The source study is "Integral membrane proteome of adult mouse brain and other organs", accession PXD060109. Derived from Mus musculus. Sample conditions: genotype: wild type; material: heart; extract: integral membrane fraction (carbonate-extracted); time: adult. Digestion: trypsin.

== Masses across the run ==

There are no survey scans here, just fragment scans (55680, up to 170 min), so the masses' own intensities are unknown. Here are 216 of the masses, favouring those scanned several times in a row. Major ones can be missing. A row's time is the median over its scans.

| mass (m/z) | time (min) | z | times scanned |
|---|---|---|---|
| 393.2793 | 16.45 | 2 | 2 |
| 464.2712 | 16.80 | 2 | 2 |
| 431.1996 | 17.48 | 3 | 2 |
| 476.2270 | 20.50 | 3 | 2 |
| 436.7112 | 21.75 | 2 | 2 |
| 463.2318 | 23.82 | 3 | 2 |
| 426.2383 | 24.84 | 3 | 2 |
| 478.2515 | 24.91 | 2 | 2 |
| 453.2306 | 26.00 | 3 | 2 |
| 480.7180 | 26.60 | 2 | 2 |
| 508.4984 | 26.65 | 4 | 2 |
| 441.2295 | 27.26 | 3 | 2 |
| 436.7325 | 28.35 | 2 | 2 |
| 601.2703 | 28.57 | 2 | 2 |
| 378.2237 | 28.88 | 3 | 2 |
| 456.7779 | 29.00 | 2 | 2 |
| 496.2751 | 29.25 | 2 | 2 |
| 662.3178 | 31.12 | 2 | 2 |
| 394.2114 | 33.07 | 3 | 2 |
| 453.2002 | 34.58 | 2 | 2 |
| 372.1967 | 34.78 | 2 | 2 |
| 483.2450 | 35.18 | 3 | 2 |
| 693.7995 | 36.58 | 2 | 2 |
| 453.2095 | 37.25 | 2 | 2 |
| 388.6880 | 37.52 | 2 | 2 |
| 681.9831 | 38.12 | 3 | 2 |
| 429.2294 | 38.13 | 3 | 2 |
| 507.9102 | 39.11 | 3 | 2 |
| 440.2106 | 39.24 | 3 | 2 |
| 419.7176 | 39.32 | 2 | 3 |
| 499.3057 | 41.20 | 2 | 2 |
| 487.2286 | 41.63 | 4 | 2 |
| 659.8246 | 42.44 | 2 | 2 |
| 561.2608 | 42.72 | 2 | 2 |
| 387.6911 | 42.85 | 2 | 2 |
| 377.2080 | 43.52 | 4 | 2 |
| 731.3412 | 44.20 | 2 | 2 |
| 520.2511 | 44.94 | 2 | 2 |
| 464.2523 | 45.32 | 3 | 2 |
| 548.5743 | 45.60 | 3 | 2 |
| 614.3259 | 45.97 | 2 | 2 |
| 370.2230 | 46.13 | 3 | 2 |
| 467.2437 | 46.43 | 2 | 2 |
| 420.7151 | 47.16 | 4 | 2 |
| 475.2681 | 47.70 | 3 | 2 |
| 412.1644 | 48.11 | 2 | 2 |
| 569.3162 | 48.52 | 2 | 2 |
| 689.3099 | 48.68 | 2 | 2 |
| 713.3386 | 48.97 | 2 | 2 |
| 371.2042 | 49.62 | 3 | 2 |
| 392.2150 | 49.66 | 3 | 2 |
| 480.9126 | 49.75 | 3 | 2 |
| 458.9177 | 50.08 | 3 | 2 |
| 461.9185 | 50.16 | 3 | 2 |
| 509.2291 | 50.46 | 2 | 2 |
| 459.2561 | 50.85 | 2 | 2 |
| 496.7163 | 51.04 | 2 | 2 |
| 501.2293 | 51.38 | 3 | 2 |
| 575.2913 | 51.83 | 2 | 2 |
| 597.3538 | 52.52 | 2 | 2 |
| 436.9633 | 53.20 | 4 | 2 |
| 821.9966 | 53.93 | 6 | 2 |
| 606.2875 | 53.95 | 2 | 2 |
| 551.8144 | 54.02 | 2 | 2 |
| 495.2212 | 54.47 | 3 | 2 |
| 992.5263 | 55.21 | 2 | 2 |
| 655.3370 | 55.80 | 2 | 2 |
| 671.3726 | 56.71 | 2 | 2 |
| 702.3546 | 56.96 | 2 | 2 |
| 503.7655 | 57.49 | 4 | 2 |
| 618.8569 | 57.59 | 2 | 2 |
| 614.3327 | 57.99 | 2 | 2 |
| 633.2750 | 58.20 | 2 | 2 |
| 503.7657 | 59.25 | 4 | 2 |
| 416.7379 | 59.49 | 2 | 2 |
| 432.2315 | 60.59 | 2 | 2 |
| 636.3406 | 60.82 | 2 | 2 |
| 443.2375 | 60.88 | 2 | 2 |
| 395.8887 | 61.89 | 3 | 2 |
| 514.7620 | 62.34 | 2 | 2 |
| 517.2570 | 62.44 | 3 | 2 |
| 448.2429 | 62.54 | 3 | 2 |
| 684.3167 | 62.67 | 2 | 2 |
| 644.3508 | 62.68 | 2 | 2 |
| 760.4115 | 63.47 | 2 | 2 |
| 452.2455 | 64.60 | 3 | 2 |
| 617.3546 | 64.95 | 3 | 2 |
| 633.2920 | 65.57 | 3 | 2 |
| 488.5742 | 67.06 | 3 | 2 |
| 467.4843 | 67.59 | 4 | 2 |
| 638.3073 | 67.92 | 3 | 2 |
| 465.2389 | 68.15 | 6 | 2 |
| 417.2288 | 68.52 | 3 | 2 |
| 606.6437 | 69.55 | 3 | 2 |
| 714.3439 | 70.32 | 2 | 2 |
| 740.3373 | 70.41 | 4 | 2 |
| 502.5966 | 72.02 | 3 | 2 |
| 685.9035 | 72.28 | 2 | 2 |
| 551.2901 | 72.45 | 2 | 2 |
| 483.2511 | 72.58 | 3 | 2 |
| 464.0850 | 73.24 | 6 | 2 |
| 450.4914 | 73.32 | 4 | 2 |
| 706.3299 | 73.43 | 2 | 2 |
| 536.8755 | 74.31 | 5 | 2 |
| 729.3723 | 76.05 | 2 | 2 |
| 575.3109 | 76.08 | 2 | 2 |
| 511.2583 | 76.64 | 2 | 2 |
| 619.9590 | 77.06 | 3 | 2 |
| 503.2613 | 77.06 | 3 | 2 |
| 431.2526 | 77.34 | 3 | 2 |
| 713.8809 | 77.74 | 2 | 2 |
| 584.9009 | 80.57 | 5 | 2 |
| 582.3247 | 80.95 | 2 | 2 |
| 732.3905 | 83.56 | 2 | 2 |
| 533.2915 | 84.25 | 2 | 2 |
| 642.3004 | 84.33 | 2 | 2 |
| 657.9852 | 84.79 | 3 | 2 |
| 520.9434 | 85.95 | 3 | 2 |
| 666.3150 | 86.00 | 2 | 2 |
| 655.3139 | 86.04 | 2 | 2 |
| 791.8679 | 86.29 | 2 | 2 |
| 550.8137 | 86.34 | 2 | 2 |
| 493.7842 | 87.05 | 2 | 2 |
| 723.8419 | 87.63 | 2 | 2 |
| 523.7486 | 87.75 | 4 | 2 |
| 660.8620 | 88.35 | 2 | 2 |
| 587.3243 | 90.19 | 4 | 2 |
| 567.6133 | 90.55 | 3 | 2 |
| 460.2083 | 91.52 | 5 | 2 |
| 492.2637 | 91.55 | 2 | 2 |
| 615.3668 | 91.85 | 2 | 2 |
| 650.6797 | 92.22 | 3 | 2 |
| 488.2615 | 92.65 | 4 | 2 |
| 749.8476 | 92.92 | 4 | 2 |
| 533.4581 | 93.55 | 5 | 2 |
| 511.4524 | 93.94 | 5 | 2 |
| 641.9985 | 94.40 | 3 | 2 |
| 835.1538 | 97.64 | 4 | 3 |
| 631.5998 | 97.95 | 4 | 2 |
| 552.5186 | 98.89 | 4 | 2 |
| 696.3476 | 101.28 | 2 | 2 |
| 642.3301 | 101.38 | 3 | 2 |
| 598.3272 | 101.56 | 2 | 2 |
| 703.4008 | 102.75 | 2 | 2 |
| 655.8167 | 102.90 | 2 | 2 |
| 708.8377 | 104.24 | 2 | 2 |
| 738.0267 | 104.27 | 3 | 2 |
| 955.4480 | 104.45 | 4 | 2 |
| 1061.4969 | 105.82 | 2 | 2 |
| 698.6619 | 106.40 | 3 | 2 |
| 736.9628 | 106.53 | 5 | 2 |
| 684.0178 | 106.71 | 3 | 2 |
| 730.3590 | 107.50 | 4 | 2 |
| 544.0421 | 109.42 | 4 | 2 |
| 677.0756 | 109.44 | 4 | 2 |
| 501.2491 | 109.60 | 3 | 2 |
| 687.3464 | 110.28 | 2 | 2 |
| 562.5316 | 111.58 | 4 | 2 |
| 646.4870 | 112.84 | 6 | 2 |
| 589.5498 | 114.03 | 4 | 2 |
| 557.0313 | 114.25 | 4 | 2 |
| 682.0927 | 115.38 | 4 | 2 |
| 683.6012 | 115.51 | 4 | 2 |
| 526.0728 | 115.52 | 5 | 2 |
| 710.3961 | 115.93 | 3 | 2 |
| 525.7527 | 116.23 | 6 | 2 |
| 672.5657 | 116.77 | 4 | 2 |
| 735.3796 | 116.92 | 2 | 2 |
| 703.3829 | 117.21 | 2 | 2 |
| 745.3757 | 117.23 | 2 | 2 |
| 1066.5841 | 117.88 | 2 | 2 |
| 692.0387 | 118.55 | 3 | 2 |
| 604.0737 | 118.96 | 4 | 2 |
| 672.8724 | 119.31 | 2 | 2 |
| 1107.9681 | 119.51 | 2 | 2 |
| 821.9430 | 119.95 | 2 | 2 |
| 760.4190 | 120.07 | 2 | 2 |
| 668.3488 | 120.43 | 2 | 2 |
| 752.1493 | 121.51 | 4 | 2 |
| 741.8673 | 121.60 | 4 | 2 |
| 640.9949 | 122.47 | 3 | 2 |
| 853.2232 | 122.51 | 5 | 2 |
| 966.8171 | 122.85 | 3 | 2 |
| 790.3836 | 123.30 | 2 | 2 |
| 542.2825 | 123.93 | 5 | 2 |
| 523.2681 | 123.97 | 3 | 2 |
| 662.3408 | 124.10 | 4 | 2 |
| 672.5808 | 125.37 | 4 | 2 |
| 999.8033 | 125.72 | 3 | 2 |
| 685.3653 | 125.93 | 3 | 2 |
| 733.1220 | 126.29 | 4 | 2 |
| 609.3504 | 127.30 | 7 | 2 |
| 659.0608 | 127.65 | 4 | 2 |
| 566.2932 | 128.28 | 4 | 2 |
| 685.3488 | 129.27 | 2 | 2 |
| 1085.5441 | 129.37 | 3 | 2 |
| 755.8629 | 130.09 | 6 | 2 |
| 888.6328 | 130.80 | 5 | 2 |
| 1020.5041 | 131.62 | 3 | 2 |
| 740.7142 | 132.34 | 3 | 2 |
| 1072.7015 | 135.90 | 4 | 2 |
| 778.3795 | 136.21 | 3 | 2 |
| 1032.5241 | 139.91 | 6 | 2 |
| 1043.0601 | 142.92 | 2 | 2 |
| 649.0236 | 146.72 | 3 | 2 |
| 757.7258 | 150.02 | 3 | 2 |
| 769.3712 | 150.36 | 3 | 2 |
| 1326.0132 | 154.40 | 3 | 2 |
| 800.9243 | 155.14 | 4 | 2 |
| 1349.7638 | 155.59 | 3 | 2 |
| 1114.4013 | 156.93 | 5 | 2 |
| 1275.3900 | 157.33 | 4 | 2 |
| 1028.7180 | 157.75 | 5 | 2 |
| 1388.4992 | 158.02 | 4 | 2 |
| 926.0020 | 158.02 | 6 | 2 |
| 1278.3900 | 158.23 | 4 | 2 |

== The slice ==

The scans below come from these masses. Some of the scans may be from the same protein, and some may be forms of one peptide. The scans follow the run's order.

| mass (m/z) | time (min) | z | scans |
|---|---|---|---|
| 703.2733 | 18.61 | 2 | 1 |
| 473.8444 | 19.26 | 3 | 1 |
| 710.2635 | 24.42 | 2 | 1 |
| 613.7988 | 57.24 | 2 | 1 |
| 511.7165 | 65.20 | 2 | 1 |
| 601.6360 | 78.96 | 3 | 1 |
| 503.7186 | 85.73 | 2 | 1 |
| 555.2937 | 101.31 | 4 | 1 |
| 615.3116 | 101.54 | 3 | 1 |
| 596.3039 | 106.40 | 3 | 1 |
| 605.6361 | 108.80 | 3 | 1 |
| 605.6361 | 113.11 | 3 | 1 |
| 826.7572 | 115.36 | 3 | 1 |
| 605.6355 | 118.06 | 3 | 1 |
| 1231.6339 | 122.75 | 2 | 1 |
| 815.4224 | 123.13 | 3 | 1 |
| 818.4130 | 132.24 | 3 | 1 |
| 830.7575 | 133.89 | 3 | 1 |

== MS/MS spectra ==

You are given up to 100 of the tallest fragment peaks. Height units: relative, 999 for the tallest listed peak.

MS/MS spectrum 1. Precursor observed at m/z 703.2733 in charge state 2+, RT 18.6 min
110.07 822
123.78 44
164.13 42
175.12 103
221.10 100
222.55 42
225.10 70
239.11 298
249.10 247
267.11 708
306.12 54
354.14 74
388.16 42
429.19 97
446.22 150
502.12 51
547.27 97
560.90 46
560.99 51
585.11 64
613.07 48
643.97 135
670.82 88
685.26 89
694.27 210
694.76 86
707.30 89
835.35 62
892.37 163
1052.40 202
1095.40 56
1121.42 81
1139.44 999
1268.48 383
Peak annotations:
y1	175.12
y3	446.22
y5	707.30
y6	835.35
y7	892.37
y8	1052.40
y9	1139.44
y10	1268.48
b2	267.11
b3	354.14
y3-17	429.19
y9-18	1121.42
b2-18	249.10
a2	239.11
prec-18^2	694.27
prec-17^2	694.76
imm. H	110.07
Peptide: HESC[+57.0215]GQC[+57.0215]TPC[+71.0371]R
Reliability: 0.75
Close rivals: none

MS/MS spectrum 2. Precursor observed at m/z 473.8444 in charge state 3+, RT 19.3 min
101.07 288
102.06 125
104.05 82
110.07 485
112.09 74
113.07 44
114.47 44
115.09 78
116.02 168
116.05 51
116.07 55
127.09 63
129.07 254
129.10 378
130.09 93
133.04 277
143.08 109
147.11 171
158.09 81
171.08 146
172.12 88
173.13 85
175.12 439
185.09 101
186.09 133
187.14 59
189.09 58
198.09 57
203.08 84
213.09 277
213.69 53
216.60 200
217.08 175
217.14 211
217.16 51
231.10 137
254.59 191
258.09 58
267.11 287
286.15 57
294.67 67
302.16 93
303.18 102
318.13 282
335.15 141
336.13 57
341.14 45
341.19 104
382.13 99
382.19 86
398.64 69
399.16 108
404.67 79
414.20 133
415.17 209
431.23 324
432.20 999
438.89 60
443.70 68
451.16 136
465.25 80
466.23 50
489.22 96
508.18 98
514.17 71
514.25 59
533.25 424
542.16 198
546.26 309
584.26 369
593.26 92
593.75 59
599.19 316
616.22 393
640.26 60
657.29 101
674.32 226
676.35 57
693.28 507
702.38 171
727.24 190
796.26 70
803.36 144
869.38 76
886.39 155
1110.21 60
Peak annotations:
y1	175.12
y2	335.15
y3	432.20
y3^2	216.60
y4	533.25
y5	693.28
b2	267.11
b3	382.13
b4	542.16
b5	599.19
b6	727.24
y1-17	158.09
y3-17	415.17
a4	514.17
imm. Q	101.07
imm. E	102.06
imm. H	110.07
imm. R-17	112.09
imm. C(cam)	133.04
Peptide: HES[+27.9949]C[+57.0215]GQC[+57.0215]TPC[+57.0215]R
Reliability: 0.85
Close rivals: none

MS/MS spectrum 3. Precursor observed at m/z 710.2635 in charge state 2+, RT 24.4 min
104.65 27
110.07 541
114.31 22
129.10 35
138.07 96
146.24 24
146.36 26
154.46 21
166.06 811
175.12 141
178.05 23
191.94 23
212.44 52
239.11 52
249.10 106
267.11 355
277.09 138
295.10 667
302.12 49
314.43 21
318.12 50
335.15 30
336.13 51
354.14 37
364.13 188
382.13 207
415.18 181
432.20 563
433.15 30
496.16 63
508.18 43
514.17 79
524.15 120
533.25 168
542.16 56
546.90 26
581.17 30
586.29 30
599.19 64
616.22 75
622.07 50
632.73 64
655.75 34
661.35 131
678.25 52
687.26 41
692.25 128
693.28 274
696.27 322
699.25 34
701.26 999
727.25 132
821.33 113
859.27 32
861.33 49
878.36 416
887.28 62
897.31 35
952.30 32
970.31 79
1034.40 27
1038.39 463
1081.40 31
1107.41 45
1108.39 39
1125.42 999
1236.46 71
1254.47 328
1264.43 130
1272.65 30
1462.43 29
Same neutral mass as scan 2, at another charge, but 5 min later. A modification may sit on another residue here, which would move the fragments between the two sites. Shared peaks include that scan's b4, b5, b6, y1, y2, y3, y4 and y5.
Peak annotations:
y1	175.12
y2	335.15
y3	432.20
y4	533.25
y5	693.28
y6	821.33
y7	878.36
y8	1038.39
y9	1125.42
y10	1254.47
b1	166.06
b2	295.10
b3	382.13
b4	542.16
b5	599.19
b6	727.25
b6^2	364.13
b7	887.28
y2-17	318.12
y3-17	415.18
y7-17	861.33
y9-18	1107.41
y9-17	1108.39
y10-18	1236.46
b2-18	277.09
b4-18	524.15
b5-18	581.17
b8-18	970.31
a1	138.07
a2	267.11
a3	354.14
a4	514.17
a6	699.25
prec-18^2	701.26
internal SC[+57.0215]GQ	433.15
imm. H	110.07
Peptide: [+27.9949]-HESC[+57.0215]GQC[+57.0215]TPC[+57.0215]R
Reliability: 0.90
Close rivals: none

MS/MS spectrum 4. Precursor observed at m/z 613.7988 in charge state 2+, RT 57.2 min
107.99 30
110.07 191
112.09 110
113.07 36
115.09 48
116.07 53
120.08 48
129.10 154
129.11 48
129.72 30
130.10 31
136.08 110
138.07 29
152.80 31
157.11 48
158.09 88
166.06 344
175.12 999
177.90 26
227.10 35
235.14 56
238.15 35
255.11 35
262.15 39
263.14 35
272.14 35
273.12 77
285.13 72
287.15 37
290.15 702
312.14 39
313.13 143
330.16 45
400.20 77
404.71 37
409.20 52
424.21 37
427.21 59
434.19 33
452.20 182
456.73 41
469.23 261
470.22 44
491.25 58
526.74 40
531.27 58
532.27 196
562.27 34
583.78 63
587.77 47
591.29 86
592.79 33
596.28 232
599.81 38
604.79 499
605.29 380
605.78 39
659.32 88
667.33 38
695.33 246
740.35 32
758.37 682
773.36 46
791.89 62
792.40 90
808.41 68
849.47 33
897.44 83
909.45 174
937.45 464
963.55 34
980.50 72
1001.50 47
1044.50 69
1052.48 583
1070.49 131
Peak annotations:
y1	175.12
y2	290.15
y4	532.27
y6	758.37
b1	166.06
b2	313.13
b3	469.23
b5	695.33
b6	808.41
b6^2	404.71
b7	937.45
b8	1052.48
b8^2	526.74
y1-18	157.11
y1-17	158.09
y2-18	272.14
y2-17	273.12
y6-18	740.35
y7-17	897.44
y8-17	1044.50
b3-17	452.20
a1	138.07
a2	285.13
a5	667.33
prec-18^2	604.79
prec-17^2	605.29
internal PE	227.10
imm. H	110.07
imm. R-17	112.09
imm. F	120.08
imm. R	129.11
Peptide: [+27.9949]-HFRPELEDR
Reliability: 0.90
Close rivals: none

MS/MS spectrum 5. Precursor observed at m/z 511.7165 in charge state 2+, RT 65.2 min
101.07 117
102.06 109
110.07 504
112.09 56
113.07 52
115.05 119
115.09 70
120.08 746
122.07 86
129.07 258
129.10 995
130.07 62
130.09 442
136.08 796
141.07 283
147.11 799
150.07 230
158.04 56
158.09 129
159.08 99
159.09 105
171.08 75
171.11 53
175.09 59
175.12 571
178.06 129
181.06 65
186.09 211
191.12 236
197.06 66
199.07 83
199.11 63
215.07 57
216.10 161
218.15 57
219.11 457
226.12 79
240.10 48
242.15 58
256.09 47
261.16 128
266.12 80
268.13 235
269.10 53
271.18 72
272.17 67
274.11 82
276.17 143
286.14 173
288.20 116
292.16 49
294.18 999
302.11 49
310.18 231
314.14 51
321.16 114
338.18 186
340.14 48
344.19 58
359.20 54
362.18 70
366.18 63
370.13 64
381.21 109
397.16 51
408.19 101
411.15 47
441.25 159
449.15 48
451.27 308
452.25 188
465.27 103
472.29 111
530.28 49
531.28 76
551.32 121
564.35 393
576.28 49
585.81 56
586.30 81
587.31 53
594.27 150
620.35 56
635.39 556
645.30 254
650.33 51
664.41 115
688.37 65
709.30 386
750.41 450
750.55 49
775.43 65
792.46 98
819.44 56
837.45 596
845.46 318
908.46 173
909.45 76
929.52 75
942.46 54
Peak annotations:
y1	147.11
y2	261.16
y3	408.19
y4	594.27
y5	709.30
b1	158.04
b2	215.07
b3	314.14
y1-18	129.10
y1-17	130.09
y3-64	344.19
y4-64	530.28
y5-64	645.30
b2-18	197.06
b4-18	411.15
a3	286.14
imm. E	102.06
imm. W	159.09
Peptide: [+27.9949]-EGVDWM[+15.9949]NK
Reliability: 0.35
Close rivals: none

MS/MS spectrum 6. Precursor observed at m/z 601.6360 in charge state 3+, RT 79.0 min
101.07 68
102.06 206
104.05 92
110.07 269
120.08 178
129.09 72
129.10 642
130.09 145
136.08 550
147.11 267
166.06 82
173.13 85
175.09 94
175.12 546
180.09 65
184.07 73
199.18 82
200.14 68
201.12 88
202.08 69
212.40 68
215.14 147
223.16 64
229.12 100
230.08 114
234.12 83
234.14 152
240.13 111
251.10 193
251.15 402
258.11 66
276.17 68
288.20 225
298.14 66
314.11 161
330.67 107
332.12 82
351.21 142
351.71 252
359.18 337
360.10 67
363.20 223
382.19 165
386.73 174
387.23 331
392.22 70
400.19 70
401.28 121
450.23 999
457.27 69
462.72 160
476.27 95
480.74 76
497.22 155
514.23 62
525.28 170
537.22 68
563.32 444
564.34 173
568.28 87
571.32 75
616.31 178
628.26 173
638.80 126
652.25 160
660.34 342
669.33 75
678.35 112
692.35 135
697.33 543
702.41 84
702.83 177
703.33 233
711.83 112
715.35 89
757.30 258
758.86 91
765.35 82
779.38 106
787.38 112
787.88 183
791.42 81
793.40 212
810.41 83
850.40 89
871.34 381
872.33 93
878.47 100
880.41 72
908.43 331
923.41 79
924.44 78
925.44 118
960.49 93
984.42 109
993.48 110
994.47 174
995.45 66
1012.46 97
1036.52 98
Peak annotations:
y1	147.11
y2	234.14
y4	476.27
y5	678.35
y6	791.42
y7	878.47
y8	993.48
b4	400.19
b6	568.28
b7	697.33
b8	810.41
b9	925.44
b10	1012.46
y1-18	129.10
y1-17	130.09
y5-18	660.34
y5-18^2	330.67
b4-18	382.19
b10-18	994.47
b10-17	995.45
a7	669.33
imm. E	102.06
Peptide: GDARPAEIDSLW[+15.9949]EISK
Reliability: 0.90
Close rivals: none

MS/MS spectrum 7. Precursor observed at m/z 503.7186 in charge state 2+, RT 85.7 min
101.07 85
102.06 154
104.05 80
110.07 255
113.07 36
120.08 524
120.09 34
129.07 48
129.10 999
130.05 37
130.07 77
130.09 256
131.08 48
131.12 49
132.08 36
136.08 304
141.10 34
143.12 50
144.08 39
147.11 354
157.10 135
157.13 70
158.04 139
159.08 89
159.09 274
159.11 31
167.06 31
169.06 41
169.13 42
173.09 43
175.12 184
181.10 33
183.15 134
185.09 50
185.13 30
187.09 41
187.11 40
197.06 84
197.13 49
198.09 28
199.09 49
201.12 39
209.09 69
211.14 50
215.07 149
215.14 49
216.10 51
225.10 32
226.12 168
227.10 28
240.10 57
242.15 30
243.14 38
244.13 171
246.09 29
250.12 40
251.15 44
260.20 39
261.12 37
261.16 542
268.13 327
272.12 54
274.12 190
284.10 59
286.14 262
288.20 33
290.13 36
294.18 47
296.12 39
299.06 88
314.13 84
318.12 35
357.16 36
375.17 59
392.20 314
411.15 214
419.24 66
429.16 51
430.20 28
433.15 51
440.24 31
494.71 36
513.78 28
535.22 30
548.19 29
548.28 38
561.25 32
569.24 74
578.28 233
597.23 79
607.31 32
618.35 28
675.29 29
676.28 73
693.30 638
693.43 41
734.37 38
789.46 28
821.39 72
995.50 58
Peak annotations:
y1	147.11
y2	261.16
y3	392.20
y4	578.28
y5	693.30
b1	158.04
b2	215.07
b3	314.13
b4	429.16
y1-18	129.10
y1-17	130.09
y2-18	243.14
y2-17	244.13
y3-17	375.17
y4-17	561.25
y5-18	675.29
y5-17	676.28
b2-18	197.06
b3-18	296.12
b4-18	411.15
b5-18	597.23
a1	130.05
a3	286.14
prec-18^2	494.71
internal GV	157.10
internal MN	246.09
internal GVD	272.12
internal WM-28	290.13
internal WM	318.12
internal DWM	433.15
imm. E	102.06
imm. M	104.05
imm. W	159.09
Peptide: [+27.9949]-EGVDWMNK
Reliability: 0.90
Close rivals: none

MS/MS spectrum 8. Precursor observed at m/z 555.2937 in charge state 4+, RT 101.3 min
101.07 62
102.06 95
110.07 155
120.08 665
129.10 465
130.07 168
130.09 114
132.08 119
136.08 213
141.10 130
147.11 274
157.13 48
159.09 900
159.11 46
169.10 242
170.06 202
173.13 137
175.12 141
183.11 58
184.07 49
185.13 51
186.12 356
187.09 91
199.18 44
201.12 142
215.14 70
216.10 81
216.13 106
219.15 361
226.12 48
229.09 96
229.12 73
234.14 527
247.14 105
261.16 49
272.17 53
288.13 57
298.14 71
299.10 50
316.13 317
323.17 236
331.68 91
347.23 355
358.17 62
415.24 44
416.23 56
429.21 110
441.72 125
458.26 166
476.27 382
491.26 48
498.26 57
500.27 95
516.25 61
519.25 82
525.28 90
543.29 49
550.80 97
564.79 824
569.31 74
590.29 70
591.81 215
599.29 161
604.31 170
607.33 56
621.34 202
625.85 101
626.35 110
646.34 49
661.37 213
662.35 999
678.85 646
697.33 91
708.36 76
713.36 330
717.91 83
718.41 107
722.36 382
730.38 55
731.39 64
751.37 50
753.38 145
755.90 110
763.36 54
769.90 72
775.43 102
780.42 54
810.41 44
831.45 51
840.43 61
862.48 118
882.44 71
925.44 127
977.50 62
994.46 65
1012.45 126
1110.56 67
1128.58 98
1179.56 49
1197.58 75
Compared with scan 6, this peptide measures about 415.26 Da heavier. Recurring here: that scan's y1, y2 and y4.
Peak annotations:
y1	147.11
y2	234.14
y3	347.23
y4	476.27
y5	662.35
y5^2	331.68
y6	775.43
y8	977.50
b2	247.14
b5	604.31
b7	831.45
b7^2	416.23
b9^2	500.27
b10	1128.58
b10^2	564.79
b11^2	621.34
b12^2	678.85
b13^2	722.36
y1-18	129.10
y1-17	130.09
y2-18	216.13
y4-18	458.26
y5-17^2	323.17
b3-17	415.24
b10-18	1110.56
b13-18^2	713.36
b14-18^2	769.90
a2	219.15
internal PA-28	141.10
internal PA	169.10
internal SL-28	173.13
internal SL-18	183.11
internal SL	201.12
internal ID	229.12
internal WE-28	288.13
internal PAE	298.14
internal WE	316.13
internal K[+57.0215]GD	358.17
internal LWE	429.21
internal SLWE	516.25
imm. E	102.06
imm. F	120.08
imm. W	159.09
Peptide: FVK[+57.0215]GDARPAEIDSLWEISK
Reliability: 0.65
Close rivals: FVKGD[+57.0215]ARPAEIDSLWEISK (prob. 0.05)
Too few site-determining ions to place the modification firmly.

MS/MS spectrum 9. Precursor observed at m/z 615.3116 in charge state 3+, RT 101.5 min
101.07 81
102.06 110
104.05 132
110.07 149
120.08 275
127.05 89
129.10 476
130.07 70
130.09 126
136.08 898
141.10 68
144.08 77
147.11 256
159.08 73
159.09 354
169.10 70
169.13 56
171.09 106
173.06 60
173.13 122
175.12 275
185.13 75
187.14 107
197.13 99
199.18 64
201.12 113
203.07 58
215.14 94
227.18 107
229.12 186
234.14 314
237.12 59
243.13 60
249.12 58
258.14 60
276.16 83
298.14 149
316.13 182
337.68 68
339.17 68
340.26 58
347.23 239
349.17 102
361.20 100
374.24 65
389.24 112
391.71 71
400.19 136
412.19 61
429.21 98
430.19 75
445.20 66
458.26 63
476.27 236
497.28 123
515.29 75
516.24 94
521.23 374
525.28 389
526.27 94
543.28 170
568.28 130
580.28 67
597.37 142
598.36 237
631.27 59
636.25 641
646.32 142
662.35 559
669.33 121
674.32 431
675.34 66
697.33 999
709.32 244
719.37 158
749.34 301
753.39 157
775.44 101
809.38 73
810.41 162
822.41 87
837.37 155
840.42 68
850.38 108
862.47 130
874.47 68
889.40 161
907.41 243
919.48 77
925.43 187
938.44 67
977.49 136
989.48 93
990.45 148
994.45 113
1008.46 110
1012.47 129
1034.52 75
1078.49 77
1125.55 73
Peak annotations: nothing assigned
Peptide: not identified

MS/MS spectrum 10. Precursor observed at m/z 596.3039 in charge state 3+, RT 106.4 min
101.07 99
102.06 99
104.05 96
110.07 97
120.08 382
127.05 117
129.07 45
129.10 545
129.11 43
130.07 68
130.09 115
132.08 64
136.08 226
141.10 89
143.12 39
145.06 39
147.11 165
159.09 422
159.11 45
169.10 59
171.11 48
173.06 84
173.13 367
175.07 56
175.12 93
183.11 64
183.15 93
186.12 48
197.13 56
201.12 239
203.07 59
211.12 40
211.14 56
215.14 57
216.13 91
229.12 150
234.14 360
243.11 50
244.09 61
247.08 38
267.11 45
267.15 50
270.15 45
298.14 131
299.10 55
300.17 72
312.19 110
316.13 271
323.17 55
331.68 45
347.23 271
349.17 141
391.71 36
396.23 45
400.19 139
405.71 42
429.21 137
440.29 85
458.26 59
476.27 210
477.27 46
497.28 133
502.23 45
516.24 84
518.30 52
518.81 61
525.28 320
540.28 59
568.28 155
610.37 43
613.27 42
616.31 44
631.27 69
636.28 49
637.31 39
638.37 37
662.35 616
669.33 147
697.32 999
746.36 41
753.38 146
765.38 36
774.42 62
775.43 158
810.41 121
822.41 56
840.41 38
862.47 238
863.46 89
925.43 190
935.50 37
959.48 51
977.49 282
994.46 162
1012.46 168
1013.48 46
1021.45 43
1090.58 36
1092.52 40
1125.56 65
Relative to scan 6, this peptide measures about 16.00 Da lighter. Shared peaks include that scan's b6, b7, b8, b9, b10, y1, y2 and y4. Moved by the same mass: scan 6's y5 to 662.35, y6 to 775.43, y7 to 862.47, y8 to 977.49.
Peak annotations:
y1	147.11
y2	234.14
y3	347.23
y4	476.27
y5	662.35
y5^2	331.68
y6	775.43
y7	862.47
y8	977.49
y9	1090.58
b2	173.06
b3	244.09
b4	400.19
b6	568.28
b7	697.32
b7^2	349.17
b8	810.41
b8^2	405.71
b9	925.43
b10	1012.46
b11	1125.56
y1-18	129.10
y1-17	130.09
y2-18	216.13
y4-18	458.26
y5-17^2	323.17
y8-18	959.48
b10-18	994.46
a2	145.06
a7	669.33
internal PA-28	141.10
internal PA	169.10
internal SL-28	173.13
internal DS-28	175.07
internal SL-18	183.11
internal SL	201.12
internal DS	203.07
internal ID	229.12
internal PAE	298.14
internal LW	300.17
internal WE	316.13
internal ARPA	396.23
internal LWE	429.21
internal SLWE	516.24
imm. E	102.06
imm. R	129.11
imm. W	159.09
Peptide: GDARPAEIDSLWEISK
Reliability: 0.99
Close rivals: none

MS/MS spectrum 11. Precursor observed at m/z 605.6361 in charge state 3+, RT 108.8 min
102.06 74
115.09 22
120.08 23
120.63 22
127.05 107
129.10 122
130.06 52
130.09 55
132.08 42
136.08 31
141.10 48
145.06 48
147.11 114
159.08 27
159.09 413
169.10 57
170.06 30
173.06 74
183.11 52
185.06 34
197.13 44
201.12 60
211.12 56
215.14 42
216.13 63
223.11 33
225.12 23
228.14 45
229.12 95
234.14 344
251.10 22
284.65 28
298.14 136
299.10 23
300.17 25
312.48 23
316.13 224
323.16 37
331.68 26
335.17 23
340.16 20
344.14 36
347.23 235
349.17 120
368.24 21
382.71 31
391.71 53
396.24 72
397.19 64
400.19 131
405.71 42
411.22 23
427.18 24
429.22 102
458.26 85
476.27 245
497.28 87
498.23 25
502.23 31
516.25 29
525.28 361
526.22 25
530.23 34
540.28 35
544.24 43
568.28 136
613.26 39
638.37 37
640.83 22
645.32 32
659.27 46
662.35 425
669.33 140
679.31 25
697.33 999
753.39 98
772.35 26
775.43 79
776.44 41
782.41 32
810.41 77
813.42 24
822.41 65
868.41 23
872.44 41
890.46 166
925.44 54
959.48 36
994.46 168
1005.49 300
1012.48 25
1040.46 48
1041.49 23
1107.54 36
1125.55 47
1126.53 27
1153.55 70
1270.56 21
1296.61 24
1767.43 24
Relative to scan 10, this peptide measures about 28.00 Da heavier. Recurring here: scan 10's b9, y1, y2, y3, y4, y5, y5^2 and y6. Moved by the same mass: scan 10's b10 to 1040.46, b11 to 1153.55, y7 to 890.46, y8 to 1005.49.
Peak annotations:
y1	147.11
y2	234.14
y3	347.23
y4	476.27
y5	662.35
y5^2	331.68
y6	775.43
y7	890.46
y8	1005.49
b2	173.06
b4	400.19
b6	568.28
b6^2	284.65
b7	697.33
b7^2	349.17
b8	810.41
b8^2	405.71
b9	925.44
b10	1040.46
b11	1153.55
y1-18	129.10
y1-17	130.09
y2-18	216.13
y4-18	458.26
y5-17	645.32
y5-17^2	323.16
y7-18	872.44
y14-17^2	813.42
b7-18	679.31
b7-18^2	340.16
a2	145.06
a7	669.33
a11	1125.55
internal PA-28	141.10
internal PA	169.10
internal IS-18	183.11
internal IS	201.12
internal AR	228.14
internal ID	229.12
internal PAE	298.14
internal LW	300.17
internal WE	316.13
internal IDS[+27.9949]	344.14
internal ARPA	396.24
internal PAEI	411.22
internal LWE	429.22
internal WEIS	516.25
internal S[+27.9949]LWE	544.24
imm. E	102.06
imm. W	159.09
Peptide: GDARPAEIDS[+27.9949]LWEISK
Reliability: 0.90
Close rivals: none

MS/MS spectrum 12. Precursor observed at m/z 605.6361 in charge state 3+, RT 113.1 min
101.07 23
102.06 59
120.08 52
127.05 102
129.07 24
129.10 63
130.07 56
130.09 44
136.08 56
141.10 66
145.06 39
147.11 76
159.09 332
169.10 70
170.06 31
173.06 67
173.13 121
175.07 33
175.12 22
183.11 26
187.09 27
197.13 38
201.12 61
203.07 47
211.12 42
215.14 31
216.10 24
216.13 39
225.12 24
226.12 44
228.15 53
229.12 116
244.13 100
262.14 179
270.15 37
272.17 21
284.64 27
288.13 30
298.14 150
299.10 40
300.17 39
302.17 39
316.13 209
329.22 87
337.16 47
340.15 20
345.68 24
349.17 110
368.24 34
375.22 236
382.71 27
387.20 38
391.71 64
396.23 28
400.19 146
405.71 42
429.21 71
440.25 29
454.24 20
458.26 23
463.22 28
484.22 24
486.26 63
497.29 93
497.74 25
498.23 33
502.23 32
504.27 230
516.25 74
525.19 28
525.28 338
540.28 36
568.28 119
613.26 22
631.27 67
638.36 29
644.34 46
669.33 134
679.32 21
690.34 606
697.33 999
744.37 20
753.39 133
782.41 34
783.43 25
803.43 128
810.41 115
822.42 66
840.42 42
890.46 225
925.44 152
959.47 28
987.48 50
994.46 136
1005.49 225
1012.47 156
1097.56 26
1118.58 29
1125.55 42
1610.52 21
Same precursor as scan 11, but 4 min later. A modification may sit on another residue here, which would move the fragments between the two sites. The peaks in common include scan 11's b7, b7^2, b8, b8^2, b9, y1, y7 and y8.
Peak annotations:
y1	147.11
y2	262.14
y3	375.22
y4	504.27
y5	690.34
y5^2	345.68
y6	803.43
y7	890.46
y8	1005.49
y9	1118.58
b2	173.06
b4	400.19
b6	568.28
b6^2	284.64
b7	697.33
b7^2	349.17
b8	810.41
b8^2	405.71
b9	925.44
b9^2	463.22
b10	1012.47
b11	1125.55
y1-18	129.10
y1-17	130.09
y2-18	244.13
y4-18	486.26
y5-17^2	337.16
y8-18	987.48
b7-18	679.32
b10-18	994.46
b10-17^2	498.23
a2	145.06
a3	216.10
a7	669.33
a11	1097.56
internal PA-28	141.10
internal PA	169.10
internal SL-28	173.13
internal DS-28	175.07
internal SL-18	183.11
internal SL	201.12
internal DS	203.07
internal AR	228.15
internal ID	229.12
internal LW-28	272.17
internal WE-28	288.13
internal PAE	298.14
internal LW	300.17
internal WE	316.13
internal SLW	387.20
internal ARPA	396.23
internal LWE	429.21
internal RPAE	454.24
internal DSLW	502.23
internal SLWE	516.25
imm. E	102.06
imm. W	159.09
Peptide: GDARPAEIDSLWEIS[+27.9949]K
Reliability: 0.90
Close rivals: none

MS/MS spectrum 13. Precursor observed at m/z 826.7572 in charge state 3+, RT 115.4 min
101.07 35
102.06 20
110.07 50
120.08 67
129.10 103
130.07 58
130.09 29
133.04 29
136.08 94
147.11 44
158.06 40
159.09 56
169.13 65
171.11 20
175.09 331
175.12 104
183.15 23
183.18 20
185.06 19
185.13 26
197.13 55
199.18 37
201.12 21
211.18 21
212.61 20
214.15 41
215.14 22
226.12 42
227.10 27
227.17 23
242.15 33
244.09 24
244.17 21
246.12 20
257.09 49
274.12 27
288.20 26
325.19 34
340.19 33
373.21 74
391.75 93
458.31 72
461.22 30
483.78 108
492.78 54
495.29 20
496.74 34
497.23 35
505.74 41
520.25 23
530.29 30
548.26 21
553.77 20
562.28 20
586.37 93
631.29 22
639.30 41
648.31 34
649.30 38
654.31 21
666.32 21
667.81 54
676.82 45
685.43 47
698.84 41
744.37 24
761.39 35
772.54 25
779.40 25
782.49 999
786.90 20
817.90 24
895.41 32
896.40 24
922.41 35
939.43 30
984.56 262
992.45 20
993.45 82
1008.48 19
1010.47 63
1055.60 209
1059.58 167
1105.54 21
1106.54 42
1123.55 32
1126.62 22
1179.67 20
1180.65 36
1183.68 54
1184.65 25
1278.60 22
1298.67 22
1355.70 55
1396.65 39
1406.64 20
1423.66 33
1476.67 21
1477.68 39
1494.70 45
Peak annotations:
y1	175.12
y2	288.20
y4	458.31
y5	586.37
y6	685.43
y7	782.49
y7^2	391.75
y8	984.56
y8^2	492.78
y9	1055.60
y10	1126.62
y12	1298.67
y13	1355.70
b2	242.15
b6	666.32
b7	779.40
b8	939.43
b9	1010.47
b9^2	505.74
b10	1123.55
b10^2	562.28
b12^2	648.31
b13^2	676.82
b14	1423.66
b15	1494.70
b6-17	649.30
b7-18	761.39
b8-17	922.41
b8-18^2	461.22
b9-18	992.45
b9-17	993.45
b9-18^2	496.74
b9-17^2	497.23
b10-18	1105.54
b10-17	1106.54
b10-17^2	553.77
b12-18^2	639.30
b13-18^2	667.81
b14-17	1406.64
b15-18	1476.67
b15-17	1477.68
a1	101.07
a2	214.15
internal PV-28	169.13
internal LG	171.11
internal AL	185.13
internal PV	197.13
internal LI-28	199.18
internal TI	215.14
internal LI	227.17
internal DGA	244.09
internal IC[+57.0215]	274.12
internal PVQ	325.19
internal PVQGL	495.29
imm. E	102.06
imm. H	110.07
imm. C(cam)	133.04
imm. W	159.09
Peptide: QIEGHTIC[+57.0215]ALGDGAAW[+15.9949]PVQGLIR
Reliability: 0.90
Close rivals: none

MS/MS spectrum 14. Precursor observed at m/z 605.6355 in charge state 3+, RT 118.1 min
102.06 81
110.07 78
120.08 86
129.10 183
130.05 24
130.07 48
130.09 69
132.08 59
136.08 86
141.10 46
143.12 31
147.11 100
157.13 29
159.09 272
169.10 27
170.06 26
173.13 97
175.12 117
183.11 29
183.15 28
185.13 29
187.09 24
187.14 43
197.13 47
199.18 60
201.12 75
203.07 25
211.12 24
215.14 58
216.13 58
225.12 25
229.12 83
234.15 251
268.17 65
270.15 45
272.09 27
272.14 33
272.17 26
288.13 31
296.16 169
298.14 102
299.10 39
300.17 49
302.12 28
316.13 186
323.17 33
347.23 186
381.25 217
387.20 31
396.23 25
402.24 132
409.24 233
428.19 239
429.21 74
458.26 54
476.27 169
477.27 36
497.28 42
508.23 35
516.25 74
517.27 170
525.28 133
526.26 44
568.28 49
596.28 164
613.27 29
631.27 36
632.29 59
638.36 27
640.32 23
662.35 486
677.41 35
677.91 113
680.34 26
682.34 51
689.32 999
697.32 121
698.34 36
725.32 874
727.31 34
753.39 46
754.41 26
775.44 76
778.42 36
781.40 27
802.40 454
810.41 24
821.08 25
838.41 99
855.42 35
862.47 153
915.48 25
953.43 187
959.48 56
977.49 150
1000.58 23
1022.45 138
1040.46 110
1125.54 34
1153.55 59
The same precursor as scan 11, but 9 min later. A modification may sit on another residue here, which would move the fragments between the two sites. Recurring here: scan 11's b10, b11, y1, y2, y3, y4, y5 and y6.
Peak annotations:
y1	147.11
y2	234.15
y3	347.23
y4	476.27
y5	662.35
y6	775.44
y7	862.47
y8	977.49
b3	272.09
b4	428.19
b6	596.28
b7	725.32
b8	838.41
b9	953.43
b10	1040.46
b11	1153.55
y1-18	129.10
y1-17	130.09
y2-18	216.13
y4-18	458.26
y5-17^2	323.17
y8-18	959.48
b10-18	1022.45
a6	568.28
a7	697.32
a8	810.41
internal PA-28	141.10
internal PA	169.10
internal SL-28	173.13
internal SL-18	183.11
internal SL	201.12
internal DS	203.07
internal ID	229.12
internal WE-28	288.13
internal PAE	298.14
internal LW	300.17
internal WE	316.13
internal SLW	387.20
internal ARPA	396.23
internal LWE	429.21
internal SLWE	516.25
imm. E	102.06
imm. W	159.09
Peptide: [+27.9949]-GDARPAEIDSLWEISK
Reliability: 0.80
Close rivals: none

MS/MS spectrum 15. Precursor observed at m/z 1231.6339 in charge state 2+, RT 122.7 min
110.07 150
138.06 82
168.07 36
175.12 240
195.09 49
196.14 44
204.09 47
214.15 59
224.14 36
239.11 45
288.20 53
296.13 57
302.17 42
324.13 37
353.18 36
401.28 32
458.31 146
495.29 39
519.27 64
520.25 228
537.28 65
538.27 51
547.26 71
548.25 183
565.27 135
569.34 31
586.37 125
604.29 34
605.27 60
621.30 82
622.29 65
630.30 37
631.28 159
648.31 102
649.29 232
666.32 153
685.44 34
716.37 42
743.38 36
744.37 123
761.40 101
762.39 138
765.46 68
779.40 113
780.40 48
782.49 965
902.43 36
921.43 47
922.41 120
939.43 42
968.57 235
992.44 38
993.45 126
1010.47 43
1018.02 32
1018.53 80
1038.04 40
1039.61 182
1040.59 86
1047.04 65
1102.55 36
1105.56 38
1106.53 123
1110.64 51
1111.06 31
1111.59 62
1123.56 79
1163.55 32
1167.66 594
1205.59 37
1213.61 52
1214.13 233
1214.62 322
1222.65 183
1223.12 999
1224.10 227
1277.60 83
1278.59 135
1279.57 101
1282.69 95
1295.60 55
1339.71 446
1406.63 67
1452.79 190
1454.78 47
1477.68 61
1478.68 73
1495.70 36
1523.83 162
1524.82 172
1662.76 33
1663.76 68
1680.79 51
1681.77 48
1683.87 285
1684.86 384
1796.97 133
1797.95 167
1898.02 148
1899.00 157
Against scan 13, the neutral mass is about 16.00 Da lighter. The peaks in common include scan 13's b10, b12^2, y1, y2, y4, y5, y6 and y7. Moved by the same mass: scan 13's y8 to 968.57, y9 to 1039.61, y10 to 1110.64, y12 to 1282.69, y13 to 1339.71.
Peak annotations:
y1	175.12
y2	288.20
y3	401.28
y4	458.31
y5	586.37
y6	685.44
y7	782.49
y8	968.57
y9	1039.61
y10	1110.64
y11	1167.66
y12	1282.69
y13	1339.71
y14	1452.79
y15	1523.83
y16	1683.87
y17	1796.97
y19^2	1018.02
y21^2	1111.06
b5	565.27
b6	666.32
b7	779.40
b8	939.43
b9	1010.47
b10	1123.56
b12	1295.60
b12^2	648.31
b16	1680.79
y5-17	569.34
y7-17	765.46
y20-17^2	1038.04
y21-17^2	1102.55
b2-18	224.14
b3-18	353.18
b5-18	547.26
b5-17	548.25
b6-17	649.29
b7-18	761.40
b7-17	762.39
b8-18	921.43
b8-17	922.41
b9-17	993.45
b10-17	1106.53
b11-17	1163.55
b12-18	1277.60
b12-17	1278.59
b14-17	1406.63
b15-17	1477.68
b16-18	1662.76
b16-17	1663.76
a2	214.15
a5	537.28
prec-17^2	1223.12
internal GH	195.09
internal HT	239.11
internal GHT	296.13
internal EGH	324.13
internal PVQGL	495.29
imm. H	110.07
b15-17 13C	1478.68
y16 13C	1684.86
Peptide: QIEGHTIC[+57.0215]ALGDGAAWPVQGLIR
Reliability: 0.99
Close rivals: none

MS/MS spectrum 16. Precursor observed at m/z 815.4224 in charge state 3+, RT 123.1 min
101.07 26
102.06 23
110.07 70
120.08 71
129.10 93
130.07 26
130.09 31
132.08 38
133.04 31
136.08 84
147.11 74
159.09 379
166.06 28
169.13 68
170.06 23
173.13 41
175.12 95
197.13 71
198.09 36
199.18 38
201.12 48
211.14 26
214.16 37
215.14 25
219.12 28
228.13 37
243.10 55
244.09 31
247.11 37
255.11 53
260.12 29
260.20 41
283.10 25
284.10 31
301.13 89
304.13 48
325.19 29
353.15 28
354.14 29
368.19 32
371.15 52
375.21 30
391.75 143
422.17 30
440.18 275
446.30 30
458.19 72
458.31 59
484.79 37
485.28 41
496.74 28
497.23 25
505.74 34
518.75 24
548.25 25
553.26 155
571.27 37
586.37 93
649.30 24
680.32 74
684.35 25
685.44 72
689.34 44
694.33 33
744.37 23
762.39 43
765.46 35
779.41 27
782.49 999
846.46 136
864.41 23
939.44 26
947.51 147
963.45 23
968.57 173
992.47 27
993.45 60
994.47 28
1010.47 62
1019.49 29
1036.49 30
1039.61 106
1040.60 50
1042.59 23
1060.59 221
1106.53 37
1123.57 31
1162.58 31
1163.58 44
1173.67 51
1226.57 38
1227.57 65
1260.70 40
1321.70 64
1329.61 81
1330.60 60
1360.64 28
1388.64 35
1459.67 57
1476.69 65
Relative to scan 15, the neutral mass is about 18.01 Da lighter. Recurring here: that scan's b10, y1, y4, y5, y6, y7, y8 and y9. Moved by the same mass: that scan's y13 to 1321.70.
Peak annotations:
y1	175.12
y4	458.31
y5	586.37
y6	685.44
y7	782.49
y7^2	391.75
y8	968.57
y8^2	484.79
y9	1039.61
y13	1321.70
b7	779.41
b8	939.44
b9	1010.47
b9^2	505.74
b10	1123.57
b15	1476.69
y7-17	765.46
b5-17	548.25
b6-17	649.30
b7-17	762.39
b9-18	992.47
b9-17	993.45
b9-18^2	496.74
b9-17^2	497.23
b10-17	1106.53
b11-18	1162.58
b14-17	1388.64
b14-18^2	694.33
b15-17	1459.67
a1	101.07
a2	214.16
internal PV-28	169.13
internal PV	197.13
internal TI	215.14
internal VQ	228.13
internal GD[-18.0106]GA	283.10
internal PVQ	325.19
imm. E	102.06
imm. H	110.07
imm. C(cam)	133.04
imm. W	159.09
b11-18 13C	1163.58
Peptide: QIEGHTIC[+57.0215]ALGD[-18.0106]GAAWPVQGLIR
Reliability: 0.85
Close rivals: none

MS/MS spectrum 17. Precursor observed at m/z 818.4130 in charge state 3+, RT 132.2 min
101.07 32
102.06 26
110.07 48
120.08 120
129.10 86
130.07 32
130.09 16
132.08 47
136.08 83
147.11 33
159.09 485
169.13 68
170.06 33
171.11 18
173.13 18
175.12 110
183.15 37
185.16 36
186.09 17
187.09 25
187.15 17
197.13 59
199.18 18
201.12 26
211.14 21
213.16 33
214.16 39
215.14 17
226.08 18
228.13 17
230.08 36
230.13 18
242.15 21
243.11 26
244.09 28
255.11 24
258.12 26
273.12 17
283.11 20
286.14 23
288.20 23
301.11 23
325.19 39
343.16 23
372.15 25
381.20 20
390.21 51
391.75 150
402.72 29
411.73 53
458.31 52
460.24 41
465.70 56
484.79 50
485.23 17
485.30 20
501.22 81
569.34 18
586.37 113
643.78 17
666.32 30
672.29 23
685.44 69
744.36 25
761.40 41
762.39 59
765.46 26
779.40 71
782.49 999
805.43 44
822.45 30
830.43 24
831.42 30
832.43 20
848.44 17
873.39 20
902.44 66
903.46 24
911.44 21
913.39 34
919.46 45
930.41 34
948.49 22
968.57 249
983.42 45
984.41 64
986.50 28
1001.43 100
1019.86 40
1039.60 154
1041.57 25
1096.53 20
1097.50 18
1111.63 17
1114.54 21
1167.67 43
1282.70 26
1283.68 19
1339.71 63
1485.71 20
Relative to scan 15, this peptide measures about 9.04 Da lighter. Shared peaks include scan 15's y5, y6, y7, y8, y9, y11, y12 and y13. Shifted by that mass, divided by the ion's charge: that scan's b8 to 930.41, b9 to 1001.43, b10 to 1114.54, b12^2 to 643.78.
Peak annotations:
y1	175.12
y2	288.20
y4	458.31
y5	586.37
y6	685.44
y7	782.49
y7^2	391.75
y8	968.57
y8^2	484.79
y9	1039.60
y11	1167.67
y12	1282.70
y13	1339.71
b2	242.15
b6	666.32
b7	779.40
b7^2	390.21
b8	930.41
b8^2	465.70
b9	1001.43
b9^2	501.22
b10	1114.54
b12^2	643.78
b13^2	672.29
y5-17	569.34
y7-17	765.46
b7-18	761.40
b7-17	762.39
b7-18^2	381.20
b8-17	913.39
b9-18	983.42
b9-17	984.41
b10-17	1097.50
a1	101.07
a2	214.16
internal PV-28	169.13
internal LG	171.11
internal QG	186.09
internal TI-28	187.15
internal PV	197.13
internal TI	215.14
internal VQ	228.13
internal GDG	230.08
internal AW-28	230.13
internal DGA	244.09
internal AW	258.12
internal LGD	286.14
internal GDGA	301.11
internal PVQ	325.19
internal LGDG	343.16
imm. E	102.06
imm. H	110.07
imm. W	159.09
Peptide: QIEGHTIC[+47.9847]ALGDGAAWPVQGLIR
Reliability: 0.90
Close rivals: none

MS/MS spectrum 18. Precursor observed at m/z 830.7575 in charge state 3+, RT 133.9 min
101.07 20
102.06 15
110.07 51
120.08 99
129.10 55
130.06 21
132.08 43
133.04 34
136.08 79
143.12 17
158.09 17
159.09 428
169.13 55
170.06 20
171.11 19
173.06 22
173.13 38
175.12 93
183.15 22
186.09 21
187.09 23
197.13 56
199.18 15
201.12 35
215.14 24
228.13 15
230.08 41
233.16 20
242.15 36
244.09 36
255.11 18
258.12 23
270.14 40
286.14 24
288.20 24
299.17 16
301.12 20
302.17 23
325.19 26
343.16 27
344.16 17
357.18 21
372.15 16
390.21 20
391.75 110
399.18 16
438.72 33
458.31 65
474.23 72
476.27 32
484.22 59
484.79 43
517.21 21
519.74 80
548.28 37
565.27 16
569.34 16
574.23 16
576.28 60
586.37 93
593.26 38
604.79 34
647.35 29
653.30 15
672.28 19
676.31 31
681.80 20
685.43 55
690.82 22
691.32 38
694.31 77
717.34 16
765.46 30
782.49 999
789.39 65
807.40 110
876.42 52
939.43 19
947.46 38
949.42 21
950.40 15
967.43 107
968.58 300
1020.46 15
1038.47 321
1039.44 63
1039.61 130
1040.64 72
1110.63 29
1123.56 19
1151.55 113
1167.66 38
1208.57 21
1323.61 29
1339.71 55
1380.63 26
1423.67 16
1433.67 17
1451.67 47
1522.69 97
Against scan 15, the neutral mass is about 28.00 Da heavier. Shared peaks include scan 15's y5, y6, y7, y8, y9, y10, y11 and y13. Moved by the same mass: scan 15's b5 to 593.26, b6 to 694.31, b7 to 807.40, b8 to 967.43, b9 to 1038.47.
Peak annotations:
y1	175.12
y2	288.20
y4	458.31
y5	586.37
y6	685.43
y7	782.49
y7^2	391.75
y8	968.58
y8^2	484.79
y9	1039.61
y10	1110.63
y11	1167.66
y13	1339.71
b2	270.14
b3	399.18
b5	593.26
b6	694.31
b7	807.40
b8	967.43
b8^2	484.22
b9	1038.47
b9^2	519.74
b10	1151.55
b10^2	576.28
b11	1208.57
b11^2	604.79
b12	1323.61
b13	1380.63
b13^2	690.82
b14	1451.67
b15	1522.69
y1-17	158.09
y5-17	569.34
y7-17	765.46
y8-17^2	476.27
b6-18	676.31
b7-18	789.39
b8-18	949.42
b8-17	950.40
b9-18	1020.46
b12-18^2	653.30
b13-18^2	681.80
b14-18^2	717.34
a2	242.15
a5	565.27
a8	939.43
a10	1123.56
internal LG-28	143.12
internal PV-28	169.13
internal LG	171.11
internal GD	173.06
internal QG	186.09
internal PV	197.13
internal TI	215.14
internal VQ	228.13
internal GDG	230.08
internal DGA	244.09
internal AW	258.12
internal LGD	286.14
internal QGL	299.17
internal GDGA	301.12
internal PVQ	325.19
internal LGDG	343.16
internal ALGD	357.18
imm. Q	101.07
imm. E	102.06
imm. H	110.07
imm. C(cam)	133.04
imm. W	159.09
Peptide: [+27.9949]-QIEGHTIC[+57.0215]ALGDGAAWPVQGLIR
Reliability: 0.85
Close rivals: none

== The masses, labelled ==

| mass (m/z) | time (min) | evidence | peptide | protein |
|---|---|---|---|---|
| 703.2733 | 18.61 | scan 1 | HESC[+57.0215]GQC[+57.0215]TPC[+71.0371]R (uncertain) | Ndufv1, if the peptide is right |
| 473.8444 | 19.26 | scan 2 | HES[+27.9949]C[+57.0215]GQC[+57.0215]TPC[+57.0215]R | Ndufv1 |
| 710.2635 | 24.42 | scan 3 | [+27.9949]-HESC[+57.0215]GQC[+57.0215]TPC[+57.0215]R | Ndufv1 |
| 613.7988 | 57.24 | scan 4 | [+27.9949]-HFRPELEDR | Ndufv1 |
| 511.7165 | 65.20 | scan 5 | [+27.9949]-EGVDWM[+15.9949]NK (only a guess) | Ndufv1, if the peptide is right |
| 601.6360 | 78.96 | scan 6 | GDARPAEIDSLW[+15.9949]EISK | Ndufv1 |
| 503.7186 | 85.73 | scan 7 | [+27.9949]-EGVDWMNK | Ndufv1 |
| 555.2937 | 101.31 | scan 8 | FVK[+57.0215]GDARPAEIDSLWEISK (uncertain) | Ndufv1, if the peptide is right |
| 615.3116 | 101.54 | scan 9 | unlabelled | - |
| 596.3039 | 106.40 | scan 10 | GDARPAEIDSLWEISK | Ndufv1 |
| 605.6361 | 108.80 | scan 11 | GDARPAEIDS[+27.9949]LWEISK | Ndufv1 |
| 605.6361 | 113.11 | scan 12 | GDARPAEIDSLWEIS[+27.9949]K | Ndufv1 |
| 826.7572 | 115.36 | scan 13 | QIEGHTIC[+57.0215]ALGDGAAW[+15.9949]PVQGLIR | Ndufv1 |
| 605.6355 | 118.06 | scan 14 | [+27.9949]-GDARPAEIDSLWEISK (uncertain) | Ndufv1, if the peptide is right |
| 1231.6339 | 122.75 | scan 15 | QIEGHTIC[+57.0215]ALGDGAAWPVQGLIR | Ndufv1 |
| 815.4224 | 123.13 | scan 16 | QIEGHTIC[+57.0215]ALGD[-18.0106]GAAWPVQGLIR | Ndufv1 |
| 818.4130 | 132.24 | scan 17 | QIEGHTIC[+47.9847]ALGDGAAWPVQGLIR | Ndufv1 |
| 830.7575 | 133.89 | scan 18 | [+27.9949]-QIEGHTIC[+57.0215]ALGDGAAWPVQGLIR | Ndufv1 |

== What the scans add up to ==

- Scans 2, 3, 4, 6, 7, 10, 11, 12, 13, 15, 16, 17 and 18: 5 peptides of NADH dehydrogenase [ubiquinone] flavoprotein 1, mitochondrial (Ndufv1, Q91YT0). These scans cover residues 376-394 and 402-449 of its 464 residues. Scans 1, 5, 8 and 14 may belong here too.